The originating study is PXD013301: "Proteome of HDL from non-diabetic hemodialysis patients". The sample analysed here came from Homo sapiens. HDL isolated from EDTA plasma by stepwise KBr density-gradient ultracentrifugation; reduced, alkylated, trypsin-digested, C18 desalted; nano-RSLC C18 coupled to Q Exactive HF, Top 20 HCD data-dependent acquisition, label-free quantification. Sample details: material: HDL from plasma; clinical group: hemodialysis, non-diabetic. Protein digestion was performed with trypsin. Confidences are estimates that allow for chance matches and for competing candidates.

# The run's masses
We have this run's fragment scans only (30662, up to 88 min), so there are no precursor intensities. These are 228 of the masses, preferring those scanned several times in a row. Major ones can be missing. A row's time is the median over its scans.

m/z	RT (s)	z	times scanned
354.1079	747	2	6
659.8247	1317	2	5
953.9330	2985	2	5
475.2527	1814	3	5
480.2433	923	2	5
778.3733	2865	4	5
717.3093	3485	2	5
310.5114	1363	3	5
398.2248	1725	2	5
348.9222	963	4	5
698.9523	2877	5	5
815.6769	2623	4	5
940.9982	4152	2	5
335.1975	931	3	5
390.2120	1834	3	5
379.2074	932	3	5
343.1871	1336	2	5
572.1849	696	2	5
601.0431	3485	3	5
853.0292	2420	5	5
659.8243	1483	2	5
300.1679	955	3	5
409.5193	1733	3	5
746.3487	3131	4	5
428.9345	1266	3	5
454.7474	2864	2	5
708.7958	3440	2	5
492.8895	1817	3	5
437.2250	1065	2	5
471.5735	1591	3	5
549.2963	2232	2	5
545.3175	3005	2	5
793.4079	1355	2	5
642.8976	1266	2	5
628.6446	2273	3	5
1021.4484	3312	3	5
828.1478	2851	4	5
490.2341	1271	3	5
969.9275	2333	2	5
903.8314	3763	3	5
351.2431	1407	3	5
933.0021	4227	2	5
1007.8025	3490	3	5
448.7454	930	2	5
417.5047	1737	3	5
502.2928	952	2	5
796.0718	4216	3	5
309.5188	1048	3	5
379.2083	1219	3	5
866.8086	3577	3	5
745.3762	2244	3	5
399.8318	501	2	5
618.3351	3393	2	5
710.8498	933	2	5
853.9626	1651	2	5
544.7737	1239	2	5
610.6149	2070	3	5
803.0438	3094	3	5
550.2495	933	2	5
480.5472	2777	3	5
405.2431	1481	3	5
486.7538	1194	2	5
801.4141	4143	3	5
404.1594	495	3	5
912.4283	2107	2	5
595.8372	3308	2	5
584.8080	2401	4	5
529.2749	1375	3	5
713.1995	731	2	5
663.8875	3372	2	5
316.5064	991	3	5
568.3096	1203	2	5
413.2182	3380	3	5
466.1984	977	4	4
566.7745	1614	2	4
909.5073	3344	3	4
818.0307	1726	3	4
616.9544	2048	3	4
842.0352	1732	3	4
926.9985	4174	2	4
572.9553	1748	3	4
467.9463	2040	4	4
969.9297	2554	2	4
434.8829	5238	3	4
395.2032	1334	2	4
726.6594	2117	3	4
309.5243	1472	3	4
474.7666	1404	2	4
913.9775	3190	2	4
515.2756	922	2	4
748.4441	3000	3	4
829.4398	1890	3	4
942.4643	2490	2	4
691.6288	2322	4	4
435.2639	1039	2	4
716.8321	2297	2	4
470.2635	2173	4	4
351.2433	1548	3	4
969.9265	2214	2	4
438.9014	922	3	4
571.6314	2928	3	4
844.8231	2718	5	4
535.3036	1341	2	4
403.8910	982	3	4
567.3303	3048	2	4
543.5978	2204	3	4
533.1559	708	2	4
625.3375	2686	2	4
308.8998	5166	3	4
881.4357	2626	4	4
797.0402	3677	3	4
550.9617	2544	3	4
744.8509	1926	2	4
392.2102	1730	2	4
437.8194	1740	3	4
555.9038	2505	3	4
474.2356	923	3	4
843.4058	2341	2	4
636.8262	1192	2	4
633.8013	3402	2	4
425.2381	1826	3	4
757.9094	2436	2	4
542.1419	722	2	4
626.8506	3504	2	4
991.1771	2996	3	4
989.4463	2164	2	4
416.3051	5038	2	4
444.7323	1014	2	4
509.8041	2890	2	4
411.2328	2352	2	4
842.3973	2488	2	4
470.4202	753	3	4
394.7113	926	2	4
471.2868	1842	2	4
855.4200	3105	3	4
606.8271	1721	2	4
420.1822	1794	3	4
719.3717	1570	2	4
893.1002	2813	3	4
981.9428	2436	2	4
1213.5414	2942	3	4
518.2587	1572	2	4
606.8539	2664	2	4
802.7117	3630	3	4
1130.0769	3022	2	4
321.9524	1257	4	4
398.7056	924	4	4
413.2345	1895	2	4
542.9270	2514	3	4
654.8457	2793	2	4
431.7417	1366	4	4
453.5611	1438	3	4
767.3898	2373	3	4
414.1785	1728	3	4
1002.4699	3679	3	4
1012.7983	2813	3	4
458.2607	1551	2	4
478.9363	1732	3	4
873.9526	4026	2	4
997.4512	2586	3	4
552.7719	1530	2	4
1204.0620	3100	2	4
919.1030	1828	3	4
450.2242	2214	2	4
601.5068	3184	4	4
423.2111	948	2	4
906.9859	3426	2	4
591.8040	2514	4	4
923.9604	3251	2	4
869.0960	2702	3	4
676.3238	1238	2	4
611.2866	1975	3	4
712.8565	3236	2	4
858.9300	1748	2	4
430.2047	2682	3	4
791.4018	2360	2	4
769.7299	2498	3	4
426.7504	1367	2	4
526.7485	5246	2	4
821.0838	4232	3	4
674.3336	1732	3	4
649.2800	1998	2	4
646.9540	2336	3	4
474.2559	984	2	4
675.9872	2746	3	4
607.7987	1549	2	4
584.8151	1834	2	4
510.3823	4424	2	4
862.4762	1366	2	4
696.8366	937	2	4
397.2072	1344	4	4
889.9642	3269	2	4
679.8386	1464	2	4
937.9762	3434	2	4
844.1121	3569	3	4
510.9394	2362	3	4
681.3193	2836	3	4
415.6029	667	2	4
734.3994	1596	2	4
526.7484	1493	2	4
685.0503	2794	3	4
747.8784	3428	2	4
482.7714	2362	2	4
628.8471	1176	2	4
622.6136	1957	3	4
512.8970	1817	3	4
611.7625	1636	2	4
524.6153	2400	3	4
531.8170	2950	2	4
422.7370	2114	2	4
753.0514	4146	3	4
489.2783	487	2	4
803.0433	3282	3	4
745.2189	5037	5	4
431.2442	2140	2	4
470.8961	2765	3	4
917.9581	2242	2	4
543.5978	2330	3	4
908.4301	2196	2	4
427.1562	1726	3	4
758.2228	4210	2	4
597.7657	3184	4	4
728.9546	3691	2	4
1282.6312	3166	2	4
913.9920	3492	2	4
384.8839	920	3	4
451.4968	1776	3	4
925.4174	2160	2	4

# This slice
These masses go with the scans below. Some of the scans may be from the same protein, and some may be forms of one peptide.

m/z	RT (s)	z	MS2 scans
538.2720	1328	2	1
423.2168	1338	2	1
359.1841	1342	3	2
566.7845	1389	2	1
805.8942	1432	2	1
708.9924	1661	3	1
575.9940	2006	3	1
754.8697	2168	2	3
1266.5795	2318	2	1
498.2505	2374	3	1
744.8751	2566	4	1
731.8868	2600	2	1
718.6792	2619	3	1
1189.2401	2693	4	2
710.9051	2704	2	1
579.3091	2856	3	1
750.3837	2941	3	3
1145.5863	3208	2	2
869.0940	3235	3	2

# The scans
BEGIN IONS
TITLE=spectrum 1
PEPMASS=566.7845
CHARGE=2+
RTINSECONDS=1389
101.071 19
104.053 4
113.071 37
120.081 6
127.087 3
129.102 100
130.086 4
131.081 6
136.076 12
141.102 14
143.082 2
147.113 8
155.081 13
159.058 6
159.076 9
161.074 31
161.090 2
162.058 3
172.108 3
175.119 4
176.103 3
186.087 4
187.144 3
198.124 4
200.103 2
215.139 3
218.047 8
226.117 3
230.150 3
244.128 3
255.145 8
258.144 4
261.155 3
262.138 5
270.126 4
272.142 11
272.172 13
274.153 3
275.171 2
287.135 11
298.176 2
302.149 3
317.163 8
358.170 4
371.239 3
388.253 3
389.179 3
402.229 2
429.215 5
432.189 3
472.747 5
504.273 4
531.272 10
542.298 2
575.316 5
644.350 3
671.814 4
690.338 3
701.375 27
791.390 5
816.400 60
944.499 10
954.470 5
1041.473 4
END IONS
Putative IDs:
#1 (+57.02)-MKDGLC(+57.02)VPR (confidence 0.80)
#2 M(+57.02)KDGLC(+57.02)VPR (confidence 0.05)
From: Apolipoprotein M (APOM, O95445)
Fragment annotation for the leading candidate: 175.119 [y1], 272.172 [y2], 371.239 [y3], 531.272 [y4], 644.350 [y5], 701.375 [y6], 816.400 [y7], 944.499 [y8], 472.747 [y8^2], 317.163 [b2], 432.189 [b3], 255.145 [y2-NH3], 161.074 [a1], 104.053 [Imm-M]

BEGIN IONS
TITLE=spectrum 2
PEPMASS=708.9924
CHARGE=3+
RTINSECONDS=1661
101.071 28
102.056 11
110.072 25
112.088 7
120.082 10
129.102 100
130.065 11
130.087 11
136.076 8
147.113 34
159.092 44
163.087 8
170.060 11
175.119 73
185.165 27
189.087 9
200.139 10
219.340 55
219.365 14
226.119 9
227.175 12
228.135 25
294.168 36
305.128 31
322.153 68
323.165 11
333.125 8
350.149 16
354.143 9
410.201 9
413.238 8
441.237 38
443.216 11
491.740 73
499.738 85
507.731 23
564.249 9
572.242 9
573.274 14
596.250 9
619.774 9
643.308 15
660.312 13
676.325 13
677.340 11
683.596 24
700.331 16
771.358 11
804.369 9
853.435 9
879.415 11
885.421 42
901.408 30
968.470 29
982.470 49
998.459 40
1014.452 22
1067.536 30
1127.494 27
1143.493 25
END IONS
Putative IDs:
#1 EAQKWNQPWLEFDMM(+15.99)R (confidence 0.70)
#2 EAQKWNQPWLEFDM(+15.99)MR (confidence 0.20)
From: Large ribosomal subunit protein bL19m (MRPL19, P49406)
Fragment annotation for the leading candidate: 175.119 [y1], 322.153 [y2], 1143.493 [y8], 572.242 [y8^2], 998.459 [y15^2], 885.421 [b7], 443.216 [b7^2], 982.470 [b8], 491.740 [b8^2], 305.128 [y2-NH3], 102.056 [a1], 101.071 [Imm-Q], 112.088 [Imm-R-NH3], 120.082 [Imm-F], 159.092 [Imm-W]

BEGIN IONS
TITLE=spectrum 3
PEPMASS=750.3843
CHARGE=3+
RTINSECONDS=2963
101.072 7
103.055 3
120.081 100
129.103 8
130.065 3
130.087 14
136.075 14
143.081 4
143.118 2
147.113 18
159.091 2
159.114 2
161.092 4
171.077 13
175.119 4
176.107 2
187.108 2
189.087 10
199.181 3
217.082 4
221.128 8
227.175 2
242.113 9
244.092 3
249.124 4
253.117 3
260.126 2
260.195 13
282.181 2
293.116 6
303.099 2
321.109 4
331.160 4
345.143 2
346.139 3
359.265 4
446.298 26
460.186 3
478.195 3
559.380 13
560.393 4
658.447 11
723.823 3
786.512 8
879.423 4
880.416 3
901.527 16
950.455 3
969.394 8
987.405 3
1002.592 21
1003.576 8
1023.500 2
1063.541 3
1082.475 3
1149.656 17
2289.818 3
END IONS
Putative IDs:
#1 STAAM(+15.99)STYTGIFTDQVLSVLK (confidence 0.99)
From: Apolipoprotein C-II (APOC2, P02655)
Fragment annotation: 147.113 [y1], 260.195 [y2], 359.265 [y3], 446.298 [y4], 559.380 [y5], 658.447 [y6], 786.512 [y7], 901.527 [y8], 1002.592 [y9], 1149.656 [y10], 189.087 [b2], 260.126 [b3], 331.160 [b4], 478.195 [b5], 987.405 [b10], 129.103 [y1-H2O], 130.087 [y1-NH3], 171.077 [b2-H2O], 242.113 [b3-H2O], 460.186 [b5-H2O], 969.394 [b10-H2O], 1082.475 [b11-H2O], 161.092 [a2], 143.081 [int. AA], 159.114 [int. SV-CO], 187.108 [int. SV], 217.082 [int. TD], 221.128 [int. FT-CO], 244.092 [int. DQ], 249.124 [int. FT], 345.143 [int. TDQ], 101.072 [Imm-Q], 120.081 [Imm-F], 136.075 [Imm-Y]

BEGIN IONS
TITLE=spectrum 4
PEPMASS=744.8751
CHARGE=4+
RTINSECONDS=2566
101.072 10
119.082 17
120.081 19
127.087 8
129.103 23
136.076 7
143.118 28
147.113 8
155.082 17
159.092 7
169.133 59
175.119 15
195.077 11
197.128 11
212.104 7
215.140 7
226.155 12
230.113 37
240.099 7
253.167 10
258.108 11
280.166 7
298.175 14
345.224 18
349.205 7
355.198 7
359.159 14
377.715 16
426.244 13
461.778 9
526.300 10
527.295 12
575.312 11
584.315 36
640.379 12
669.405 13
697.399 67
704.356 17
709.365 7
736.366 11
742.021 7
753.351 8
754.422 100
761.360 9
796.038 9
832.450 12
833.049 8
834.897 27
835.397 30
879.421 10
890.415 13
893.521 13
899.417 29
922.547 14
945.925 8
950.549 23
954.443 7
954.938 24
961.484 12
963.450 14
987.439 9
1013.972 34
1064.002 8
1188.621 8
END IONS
Putative IDs: none found

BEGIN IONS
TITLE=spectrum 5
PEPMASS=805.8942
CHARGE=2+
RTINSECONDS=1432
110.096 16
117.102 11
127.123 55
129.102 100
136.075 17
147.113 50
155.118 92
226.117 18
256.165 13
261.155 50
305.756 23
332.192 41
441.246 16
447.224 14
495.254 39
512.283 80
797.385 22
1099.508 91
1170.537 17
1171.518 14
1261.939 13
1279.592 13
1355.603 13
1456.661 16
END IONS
Putative IDs:
#1 (+26.02)-KTGQAPGFSYTDANK (confidence 0.90)
From: Cytochrome c (CYCS, P62894, Bos taurus), a common contaminant
Fragment annotation: 147.113 [y1], 261.155 [y2], 332.192 [y3], 447.224 [y4], 1099.508 [y10], 1170.537 [y11], 1355.603 [y13], 1456.661 [y14], 155.118 [b1], 256.165 [b2], 441.246 [b4], 512.283 [b5], 1279.592 [b12], 129.102 [y1-H2O], 495.254 [b5-NH3], 127.123 [a1], 797.385 [p-NH3^2], 226.117 [int. APG], 136.075 [Imm-Y]

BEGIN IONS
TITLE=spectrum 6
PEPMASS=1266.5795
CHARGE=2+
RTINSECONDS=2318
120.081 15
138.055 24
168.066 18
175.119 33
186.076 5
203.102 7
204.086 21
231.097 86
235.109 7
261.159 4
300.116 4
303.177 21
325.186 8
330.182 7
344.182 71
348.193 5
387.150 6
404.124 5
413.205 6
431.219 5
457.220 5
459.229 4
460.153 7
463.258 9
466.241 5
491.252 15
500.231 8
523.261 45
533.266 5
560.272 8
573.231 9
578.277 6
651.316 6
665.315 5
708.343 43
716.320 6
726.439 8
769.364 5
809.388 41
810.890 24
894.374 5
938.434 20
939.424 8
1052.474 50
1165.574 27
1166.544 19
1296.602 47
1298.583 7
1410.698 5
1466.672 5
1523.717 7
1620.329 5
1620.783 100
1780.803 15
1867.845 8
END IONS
Putative IDs:
#1 TELFSSSC(+57.02)PGGIMLNETGQGYQR (confidence 0.99)
From: Apolipoprotein M (APOM, O95445)
Fragment annotation: 175.119 [y1], 303.177 [y2], 466.241 [y3], 523.261 [y4], 651.316 [y5], 708.343 [y6], 809.388 [y7], 938.434 [y8], 1052.474 [y9], 1165.574 [y10], 1296.602 [y11], 1523.717 [y14], 1620.783 [y15], 810.890 [y15^2], 1780.803 [y16], 1867.845 [y17], 231.097 [b2], 344.182 [b3], 491.252 [b4], 578.277 [b5], 665.315 [b6], 560.272 [b5-H2O], 894.374 [b8-H2O], 203.102 [a2], 463.258 [a4], 235.109 [int. FS], 261.159 [int. LF], 325.186 [int. PGGI], 330.182 [int. LFS-H2O], 348.193 [int. LFS], 120.081 [Imm-F]

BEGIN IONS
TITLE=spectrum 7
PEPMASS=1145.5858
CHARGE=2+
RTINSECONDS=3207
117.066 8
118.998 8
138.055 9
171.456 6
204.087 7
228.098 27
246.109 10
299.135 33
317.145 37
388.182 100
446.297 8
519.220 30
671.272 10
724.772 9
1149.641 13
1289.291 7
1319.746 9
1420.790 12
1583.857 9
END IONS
Putative IDs:
#1 (+57.02)-STAAMSTYTGIFTDQVLSVLK (confidence 0.40)
From: Apolipoprotein C-II (APOC2, P02655), if the peptide is right
Fragment annotation: 446.297 [y4], 1149.641 [y10], 1319.746 [y12], 1420.790 [y13], 1583.857 [y14], 246.109 [b2], 317.145 [b3], 388.182 [b4], 519.220 [b5], 228.098 [b2-H2O], 299.135 [b3-H2O], 117.066 [a1]

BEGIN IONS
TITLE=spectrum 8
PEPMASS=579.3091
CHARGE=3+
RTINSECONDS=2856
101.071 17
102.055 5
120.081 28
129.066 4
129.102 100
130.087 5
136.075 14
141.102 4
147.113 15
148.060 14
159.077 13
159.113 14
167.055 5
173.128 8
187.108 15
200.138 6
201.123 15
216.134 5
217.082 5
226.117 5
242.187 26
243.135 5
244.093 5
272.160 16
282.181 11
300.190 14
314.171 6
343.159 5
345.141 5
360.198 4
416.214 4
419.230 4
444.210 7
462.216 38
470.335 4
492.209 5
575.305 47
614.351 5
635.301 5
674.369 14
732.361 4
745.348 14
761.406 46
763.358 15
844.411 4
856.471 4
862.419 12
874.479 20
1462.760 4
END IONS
Putative IDs:
#1 TGIFTDQVLSVLKGEE (confidence 0.99)
From: Apolipoprotein C-II (APOC2, P02655)
Fragment annotation: 148.060 [y1], 462.216 [y4], 575.305 [y5], 674.369 [y6], 761.406 [y7], 874.479 [y8], 159.077 [b2], 272.160 [b3], 419.230 [b4], 635.301 [b6], 763.358 [b7], 862.419 [b8], 444.210 [y4-H2O], 856.471 [y8-H2O], 745.348 [b7-H2O], 844.411 [b8-H2O], 159.113 [int. SV-CO], 173.128 [int. LS-CO], 187.108 [int. SV], 201.123 [int. LS], 217.082 [int. TD], 242.187 [int. LK], 244.093 [int. DQ], 282.181 [int. VLS-H2O], 300.190 [int. VLS], 343.159 [int. DQV], 345.141 [int. TDQ], 492.209 [int. FTDQ], 101.071 [Imm-Q], 102.055 [Imm-E], 120.081 [Imm-F]

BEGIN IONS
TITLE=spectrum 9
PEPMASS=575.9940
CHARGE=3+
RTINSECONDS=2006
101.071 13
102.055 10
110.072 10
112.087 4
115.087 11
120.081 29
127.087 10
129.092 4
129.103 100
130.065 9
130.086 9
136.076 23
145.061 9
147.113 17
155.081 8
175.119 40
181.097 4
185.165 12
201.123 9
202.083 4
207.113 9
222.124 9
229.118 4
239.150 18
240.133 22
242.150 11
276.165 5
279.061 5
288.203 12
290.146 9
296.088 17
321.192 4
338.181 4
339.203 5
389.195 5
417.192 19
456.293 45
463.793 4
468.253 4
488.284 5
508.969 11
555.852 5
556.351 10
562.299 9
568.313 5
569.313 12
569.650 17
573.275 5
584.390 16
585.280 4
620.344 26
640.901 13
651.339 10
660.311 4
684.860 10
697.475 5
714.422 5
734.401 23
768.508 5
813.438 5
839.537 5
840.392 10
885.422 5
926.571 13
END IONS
Putative IDs:
#1 SGGPM(+15.99)GLAISAALKPALR (confidence 0.98)
From: Apolipoprotein F (APOF, Q13790)
Fragment annotation: 175.119 [y1], 288.203 [y2], 456.293 [y4], 584.390 [y5], 697.475 [y6], 768.508 [y7], 839.537 [y8], 926.571 [y9], 463.793 [y9^2], 555.852 [y11^2], 640.901 [y13^2], 714.422 [y14^2], 508.969 [y15^3], 145.061 [b2], 202.083 [b3], 242.150 [int. GLA], 112.087 [Imm-R-NH3]

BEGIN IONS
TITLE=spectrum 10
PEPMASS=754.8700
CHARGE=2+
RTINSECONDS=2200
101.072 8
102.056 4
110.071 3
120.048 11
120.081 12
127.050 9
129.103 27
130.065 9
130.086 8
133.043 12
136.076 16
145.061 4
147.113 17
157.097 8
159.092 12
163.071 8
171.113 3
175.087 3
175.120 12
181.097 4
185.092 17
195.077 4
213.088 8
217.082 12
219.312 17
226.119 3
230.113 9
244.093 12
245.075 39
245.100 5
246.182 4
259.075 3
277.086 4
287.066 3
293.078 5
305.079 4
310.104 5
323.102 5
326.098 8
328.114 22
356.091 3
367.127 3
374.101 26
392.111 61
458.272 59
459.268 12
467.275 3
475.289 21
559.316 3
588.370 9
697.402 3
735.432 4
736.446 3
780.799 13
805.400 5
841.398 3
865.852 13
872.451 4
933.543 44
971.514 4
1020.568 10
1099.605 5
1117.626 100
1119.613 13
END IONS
Putative IDs:
#1 DEM(+15.99)PSPTFLTQVK (confidence 0.99)
From: Apolipoprotein C-II (APOC2, P02655)
Fragment annotation: 147.113 [y1], 246.182 [y2], 475.289 [y4], 588.370 [y5], 735.432 [y6], 933.543 [y8], 467.275 [y8^2], 1020.568 [y9], 1117.626 [y10], 559.316 [y10^2], 245.075 [b2], 392.111 [b3], 129.103 [y1-H2O], 130.086 [y1-NH3], 458.272 [y8-H2O^2], 1099.605 [y10-H2O], 328.114 [b3-CH4SO], 374.101 [b3-H2O], 217.082 [a2], 157.097 [int. PS-CO], 185.092 [int. PS], 230.113 [int. TQ], 259.075 [int. EM(+15.99)-H2O], 277.086 [int. EM(+15.99)], 101.072 [Imm-Q], 102.056 [Imm-E], 120.081 [Imm-F]

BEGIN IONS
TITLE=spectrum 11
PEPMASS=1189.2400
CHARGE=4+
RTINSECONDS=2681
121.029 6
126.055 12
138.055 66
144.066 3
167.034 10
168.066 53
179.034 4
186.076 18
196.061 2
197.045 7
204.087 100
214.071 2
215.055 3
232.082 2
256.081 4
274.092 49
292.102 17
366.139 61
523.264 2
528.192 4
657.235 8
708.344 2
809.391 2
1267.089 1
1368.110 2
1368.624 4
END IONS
Putative IDs: none found

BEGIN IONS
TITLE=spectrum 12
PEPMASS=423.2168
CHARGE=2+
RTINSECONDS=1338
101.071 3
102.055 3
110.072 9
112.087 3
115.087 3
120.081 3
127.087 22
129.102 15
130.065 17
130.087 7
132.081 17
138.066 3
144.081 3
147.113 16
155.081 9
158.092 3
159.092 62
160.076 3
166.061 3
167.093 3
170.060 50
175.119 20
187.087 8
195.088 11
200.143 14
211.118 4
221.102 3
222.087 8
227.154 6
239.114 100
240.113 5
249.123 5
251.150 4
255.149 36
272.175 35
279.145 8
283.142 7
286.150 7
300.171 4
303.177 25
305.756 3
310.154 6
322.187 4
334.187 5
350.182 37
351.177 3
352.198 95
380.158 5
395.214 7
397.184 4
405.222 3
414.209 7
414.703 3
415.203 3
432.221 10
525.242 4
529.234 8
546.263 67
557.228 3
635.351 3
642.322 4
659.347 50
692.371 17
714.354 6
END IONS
Putative IDs:
#1 WIADGQR (confidence 0.95)
From: tRNA (guanine(10)-N(2))-methyltransferase TRMT11 (TRMT11, Q7Z4G4)
Fragment annotation: 175.119 [y1], 303.177 [y2], 546.263 [y5], 659.347 [y6], 300.171 [b2], 158.092 [y1-NH3], 286.150 [y2-NH3], 529.234 [y5-NH3], 642.322 [y6-NH3], 525.242 [b5-H2O], 272.175 [a2], 414.209 [p-H2O^2], 414.703 [p-NH3^2], 101.071 [Imm-Q], 112.087 [Imm-R-NH3], 159.092 [Imm-W], 415.203 [p-NH3^2 M+1]

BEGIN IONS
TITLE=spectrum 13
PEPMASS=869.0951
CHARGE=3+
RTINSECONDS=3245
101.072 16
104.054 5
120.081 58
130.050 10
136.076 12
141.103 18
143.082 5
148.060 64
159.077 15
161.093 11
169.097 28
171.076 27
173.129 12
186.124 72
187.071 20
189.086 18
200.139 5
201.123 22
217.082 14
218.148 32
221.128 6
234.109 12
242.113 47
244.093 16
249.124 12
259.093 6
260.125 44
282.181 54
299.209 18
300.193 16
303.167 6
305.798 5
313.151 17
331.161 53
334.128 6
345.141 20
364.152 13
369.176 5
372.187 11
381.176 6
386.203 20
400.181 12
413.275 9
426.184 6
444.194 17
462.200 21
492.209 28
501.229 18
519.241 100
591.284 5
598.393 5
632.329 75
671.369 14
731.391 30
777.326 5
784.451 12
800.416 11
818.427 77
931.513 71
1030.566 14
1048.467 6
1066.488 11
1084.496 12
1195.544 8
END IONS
Against scan 3, this peptide measures about 356.13 Da heavier. The peaks in common include that scan's b2, b3 and b4.
Putative IDs:
#1 STAAMSTYTGIFTDQVLSVLK(+57.02)GEE (confidence 0.70)
#2 STAAMSTYTGIFTDQVLSVLKGE(+57.02)E (confidence 0.05)
From: Apolipoprotein C-II (APOC2, P02655), if the peptide is right
Fragment annotation for the leading candidate: 148.060 [y1], 334.128 [y3], 519.241 [y4], 632.329 [y5], 731.391 [y6], 818.427 [y7], 931.513 [y8], 1030.566 [y9], 189.086 [b2], 260.125 [b3], 331.161 [b4], 462.200 [b5], 1084.496 [b11], 130.050 [y1-H2O], 259.093 [y2-H2O], 501.229 [y4-H2O], 800.416 [y7-H2O], 171.076 [b2-H2O], 242.113 [b3-H2O], 313.151 [b4-H2O], 444.194 [b5-H2O], 1066.488 [b11-H2O], 161.093 [a2], 303.167 [a4], 143.082 [int. AA], 159.077 [int. TG], 173.129 [int. LS-CO], 187.071 [int. GE], 201.123 [int. LS], 217.082 [int. TD], 221.128 [int. FT-CO], 244.093 [int. DQ], 249.124 [int. FT], 282.181 [int. VLS-H2O], 299.209 [int. LK(+57.02)], 300.193 [int. VLS], 345.141 [int. TDQ], 364.152 [int. FTD], 372.187 [int. K(+57.02)GE], 413.275 [int. LSVL], 492.209 [int. FTDQ], 101.072 [Imm-Q], 104.054 [Imm-M], 120.081 [Imm-F], 136.076 [Imm-Y]

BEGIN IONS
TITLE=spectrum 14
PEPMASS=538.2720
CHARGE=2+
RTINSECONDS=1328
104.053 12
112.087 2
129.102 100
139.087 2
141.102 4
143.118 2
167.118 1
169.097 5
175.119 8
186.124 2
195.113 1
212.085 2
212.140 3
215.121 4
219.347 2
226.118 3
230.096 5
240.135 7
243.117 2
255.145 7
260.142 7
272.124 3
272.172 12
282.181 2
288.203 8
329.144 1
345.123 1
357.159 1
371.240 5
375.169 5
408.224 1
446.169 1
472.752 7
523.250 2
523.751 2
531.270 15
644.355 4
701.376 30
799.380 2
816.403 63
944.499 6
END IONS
Putative IDs:
#1 MKDGLC(+57.02)VPR (confidence 0.99)
From: Apolipoprotein M (APOM, O95445)
Fragment annotation: 175.119 [y1], 272.172 [y2], 371.240 [y3], 531.270 [y4], 644.355 [y5], 701.376 [y6], 816.403 [y7], 944.499 [y8], 472.752 [y8^2], 260.142 [b2], 375.169 [b3], 255.145 [y2-NH3], 799.380 [y7-NH3], 243.117 [b2-NH3], 357.159 [b3-H2O], 446.169 [int. DGLC(+57.02)], 104.053 [Imm-M], 112.087 [Imm-R-NH3]

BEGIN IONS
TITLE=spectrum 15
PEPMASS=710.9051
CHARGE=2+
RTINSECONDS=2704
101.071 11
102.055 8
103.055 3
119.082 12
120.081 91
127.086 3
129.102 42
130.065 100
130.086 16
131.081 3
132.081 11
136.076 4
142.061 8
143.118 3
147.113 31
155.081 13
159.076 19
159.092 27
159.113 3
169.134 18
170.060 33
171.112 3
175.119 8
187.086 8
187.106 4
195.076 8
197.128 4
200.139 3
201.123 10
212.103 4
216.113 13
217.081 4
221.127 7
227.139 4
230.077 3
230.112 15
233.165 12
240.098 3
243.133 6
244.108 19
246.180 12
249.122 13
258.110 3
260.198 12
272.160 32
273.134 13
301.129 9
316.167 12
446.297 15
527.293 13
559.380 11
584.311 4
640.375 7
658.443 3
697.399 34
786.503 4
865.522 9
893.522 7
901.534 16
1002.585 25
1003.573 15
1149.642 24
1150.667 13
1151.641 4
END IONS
Relative to scan 8, this peptide measures about 315.11 Da lighter. The peaks in common include scan 8's b2 and b3. Moved by the same mass: scan 8's y5 to 260.198 (y2 here), y7 to 446.297 (y4 here), y8 to 559.380 (y5 here).
Putative IDs:
#1 TGIFTDQVLSVLK (confidence 0.99)
From: Apolipoprotein C-II (APOC2, P02655)
Fragment annotation: 147.113 [y1], 260.198 [y2], 446.297 [y4], 559.380 [y5], 658.443 [y6], 786.503 [y7], 901.534 [y8], 1002.585 [y9], 1149.642 [y10], 159.076 [b2], 272.160 [b3], 129.102 [y1-H2O], 130.086 [y1-NH3], 131.081 [a2], 101.071 [Imm-Q], 120.081 [Imm-F]

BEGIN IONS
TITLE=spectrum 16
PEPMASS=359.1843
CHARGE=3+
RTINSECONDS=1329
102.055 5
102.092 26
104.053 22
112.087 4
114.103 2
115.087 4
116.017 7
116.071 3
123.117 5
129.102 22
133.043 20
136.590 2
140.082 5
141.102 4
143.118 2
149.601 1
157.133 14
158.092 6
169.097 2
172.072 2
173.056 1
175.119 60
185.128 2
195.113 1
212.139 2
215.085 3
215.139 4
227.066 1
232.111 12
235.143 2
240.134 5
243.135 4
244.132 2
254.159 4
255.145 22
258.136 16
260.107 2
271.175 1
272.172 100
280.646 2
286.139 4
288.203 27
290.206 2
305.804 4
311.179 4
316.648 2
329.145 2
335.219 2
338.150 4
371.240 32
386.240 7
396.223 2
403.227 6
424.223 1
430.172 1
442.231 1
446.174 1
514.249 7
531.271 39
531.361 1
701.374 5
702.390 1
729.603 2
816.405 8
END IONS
Same neutral mass as scan 14, in a different charge state and at about the same time. Recurring here: scan 14's y1, y2, y3, y4, y6 and y7.
Putative IDs:
#1 MKDGLC(+57.02)VPR (confidence 0.99)
From: Apolipoprotein M (APOM, O95445)
Fragment annotation: 175.119 [y1], 272.172 [y2], 136.590 [y2^2], 371.240 [y3], 531.271 [y4], 701.374 [y6], 816.405 [y7], 158.092 [y1-NH3], 254.159 [y2-H2O], 255.145 [y2-NH3], 514.249 [y4-NH3], 173.056 [int. DG], 232.111 [int. C(+57.02)V-CO], 260.107 [int. C(+57.02)V], 286.139 [int. DGL], 446.174 [int. DGLC(+57.02)], 104.053 [Imm-M], 112.087 [Imm-R-NH3], 133.043 [Imm-C(cam)]

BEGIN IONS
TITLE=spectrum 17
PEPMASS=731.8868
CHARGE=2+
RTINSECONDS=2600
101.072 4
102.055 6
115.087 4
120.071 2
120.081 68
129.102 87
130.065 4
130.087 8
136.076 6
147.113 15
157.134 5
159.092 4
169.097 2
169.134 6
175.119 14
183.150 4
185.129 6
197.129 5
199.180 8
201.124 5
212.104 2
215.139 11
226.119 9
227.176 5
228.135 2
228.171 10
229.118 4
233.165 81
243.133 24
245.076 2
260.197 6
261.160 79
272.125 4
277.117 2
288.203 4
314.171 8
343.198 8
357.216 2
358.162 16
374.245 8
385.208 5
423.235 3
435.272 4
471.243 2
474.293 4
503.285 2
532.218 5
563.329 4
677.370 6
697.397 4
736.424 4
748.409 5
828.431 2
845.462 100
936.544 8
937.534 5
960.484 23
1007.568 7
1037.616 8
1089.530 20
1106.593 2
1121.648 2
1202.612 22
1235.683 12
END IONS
Putative IDs:
#1 FLLEDPANQFLR (confidence 0.99)
From: Uncharacterized protein C3orf85 (C3orf85, A0A1B0GTC6)
Fragment annotation: 175.119 [y1], 288.203 [y2], 435.272 [y3], 563.329 [y4], 677.370 [y5], 748.409 [y6], 845.462 [y7], 423.235 [y7^2], 960.484 [y8], 1089.530 [y9], 1202.612 [y10], 261.160 [b2], 374.245 [b3], 503.285 [b4], 828.431 [y7-NH3], 233.165 [a2], 169.097 [int. PA], 199.180 [int. LL-CO], 215.139 [int. LE-CO], 227.176 [int. LL], 243.133 [int. LE], 245.076 [int. ED], 358.162 [int. LED], 471.243 [int. LLED], 101.072 [Imm-Q], 102.055 [Imm-E], 120.081 [Imm-F]

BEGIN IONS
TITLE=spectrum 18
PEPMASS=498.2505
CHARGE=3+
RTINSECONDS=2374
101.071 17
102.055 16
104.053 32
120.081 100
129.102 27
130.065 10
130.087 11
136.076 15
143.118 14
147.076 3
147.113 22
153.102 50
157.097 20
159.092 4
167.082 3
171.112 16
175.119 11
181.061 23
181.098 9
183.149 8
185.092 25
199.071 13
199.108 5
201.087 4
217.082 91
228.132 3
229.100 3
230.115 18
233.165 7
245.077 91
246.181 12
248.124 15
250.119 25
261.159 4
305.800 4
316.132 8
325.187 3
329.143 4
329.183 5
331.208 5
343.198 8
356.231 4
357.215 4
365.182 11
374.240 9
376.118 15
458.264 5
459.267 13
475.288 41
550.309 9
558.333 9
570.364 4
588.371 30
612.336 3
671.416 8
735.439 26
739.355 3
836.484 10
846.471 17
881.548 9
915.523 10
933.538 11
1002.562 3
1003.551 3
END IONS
Against scan 10, this peptide measures about 16.00 Da lighter. Shared peaks include scan 10's b2, y1, y2, y4, y5, y6 and y8. Shifted by that mass: scan 10's b3 to 376.118.
Putative IDs:
#1 DEMPSPTFLTQVK (confidence 0.99)
From: Apolipoprotein C-II (APOC2, P02655)
Fragment annotation: 147.113 [y1], 246.181 [y2], 374.240 [y3], 475.288 [y4], 588.371 [y5], 735.439 [y6], 836.484 [y7], 933.538 [y8], 245.077 [b2], 376.118 [b3], 129.102 [y1-H2O], 130.087 [y1-NH3], 356.231 [y3-H2O], 357.215 [y3-NH3], 458.264 [y4-NH3], 570.364 [y5-H2O], 915.523 [y8-H2O], 1002.562 [y9-H2O], 1003.551 [y9-NH3], 550.309 [y10-H2O^2], 217.082 [a2], 157.097 [int. PS-CO], 167.082 [int. PS-H2O], 171.112 [int. PT-CO], 181.098 [int. PT-H2O], 185.092 [int. PS], 199.108 [int. PT], 228.132 [int. QV], 229.100 [int. MP], 230.115 [int. TQ], 233.165 [int. FL-CO], 261.159 [int. FL], 316.132 [int. MPS], 325.187 [int. LTQ-H2O], 329.183 [int. TQV], 343.198 [int. LTQ], 101.071 [Imm-Q], 102.055 [Imm-E], 104.053 [Imm-M], 120.081 [Imm-F]

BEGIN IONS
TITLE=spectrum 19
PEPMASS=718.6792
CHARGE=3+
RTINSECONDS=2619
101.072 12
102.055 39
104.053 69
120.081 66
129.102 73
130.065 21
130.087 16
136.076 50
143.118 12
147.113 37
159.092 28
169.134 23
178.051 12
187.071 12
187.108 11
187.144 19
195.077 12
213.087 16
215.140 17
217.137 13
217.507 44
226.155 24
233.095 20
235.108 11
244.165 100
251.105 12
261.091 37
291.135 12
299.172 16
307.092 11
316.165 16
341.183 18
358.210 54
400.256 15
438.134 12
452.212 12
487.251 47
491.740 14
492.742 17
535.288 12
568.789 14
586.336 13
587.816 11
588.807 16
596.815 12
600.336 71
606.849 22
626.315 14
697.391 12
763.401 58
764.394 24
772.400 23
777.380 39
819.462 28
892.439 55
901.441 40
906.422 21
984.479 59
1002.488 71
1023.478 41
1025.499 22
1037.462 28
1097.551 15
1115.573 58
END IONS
Putative IDs:
#1 KGITWGEETLM(+15.99)EYLENPK (confidence 0.90)
From: Cytochrome c (CYCS, P62894, Bos taurus), a common contaminant
Fragment annotation: 147.113 [y1], 244.165 [y2], 358.210 [y3], 487.251 [y4], 600.336 [y5], 763.401 [y6], 892.439 [y7], 400.256 [b4], 586.336 [b5], 772.400 [b7], 901.441 [b8], 1002.488 [b9], 1115.573 [b10], 129.102 [y1-H2O], 130.087 [y1-NH3], 226.155 [y2-H2O], 341.183 [y3-NH3], 984.479 [b9-H2O], 492.742 [b9-H2O^2], 187.071 [int. GE], 187.144 [int. IT-CO], 215.140 [int. IT], 102.055 [Imm-E], 104.053 [Imm-M], 136.076 [Imm-Y], 159.092 [Imm-W]

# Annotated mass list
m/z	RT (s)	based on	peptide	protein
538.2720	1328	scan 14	MKDGLC(+57.02)VPR	APOM
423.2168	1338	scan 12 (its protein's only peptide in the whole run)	WIADGQR	TRMT11 (rests on one peptide)
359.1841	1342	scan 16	MKDGLC(+57.02)VPR	APOM
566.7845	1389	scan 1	(+57.02)-MKDGLC(+57.02)VPR (site uncertain)	APOM
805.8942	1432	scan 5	(+26.02)-KTGQAPGFSYTDANK	CYCS of Bos taurus, a contaminant
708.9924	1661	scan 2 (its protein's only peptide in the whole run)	EAQKWNQPWLEFDMM(+15.99)R (site uncertain)	MRPL19 (rests on one peptide)
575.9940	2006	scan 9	SGGPM(+15.99)GLAISAALKPALR	APOF
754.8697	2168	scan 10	DEM(+15.99)PSPTFLTQVK	APOC2
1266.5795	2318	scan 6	TELFSSSC(+57.02)PGGIMLNETGQGYQR	APOM
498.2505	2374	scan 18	DEMPSPTFLTQVK	APOC2
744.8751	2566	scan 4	unknown	-
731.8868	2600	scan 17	FLLEDPANQFLR	C3orf85
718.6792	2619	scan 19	KGITWGEETLM(+15.99)EYLENPK	CYCS of Bos taurus, a contaminant
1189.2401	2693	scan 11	unknown	-
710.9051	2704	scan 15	TGIFTDQVLSVLK	APOC2
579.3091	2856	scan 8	TGIFTDQVLSVLKGEE	APOC2
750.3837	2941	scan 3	STAAM(+15.99)STYTGIFTDQVLSVLK	APOC2
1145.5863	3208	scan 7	(+57.02)-STAAMSTYTGIFTDQVLSVLK (only a guess)	APOC2, if the peptide is right
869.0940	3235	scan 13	STAAMSTYTGIFTDQVLSVLK(+57.02)GEE (uncertain)	APOC2, if the peptide is right

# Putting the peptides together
- Scans 1, 6, 14 and 16: 2 peptides of Apolipoprotein M (APOM, O95445). These scans cover residues 90-98 and 121-143 of its 188 residues.
- Scans 3, 8, 10, 15 and 18: 4 peptides of Apolipoprotein C-II (APOC2, P02655). These scans cover residues 29-41 and 78-101 of its 101 residues. Scans 7 and 13 may belong here too.
- Scans 5 and 19: 2 peptides of Cytochrome c (CYCS, P62894, Bos taurus), a common contaminant. These scans cover residues 40-54 and 56-73 of its 105 residues.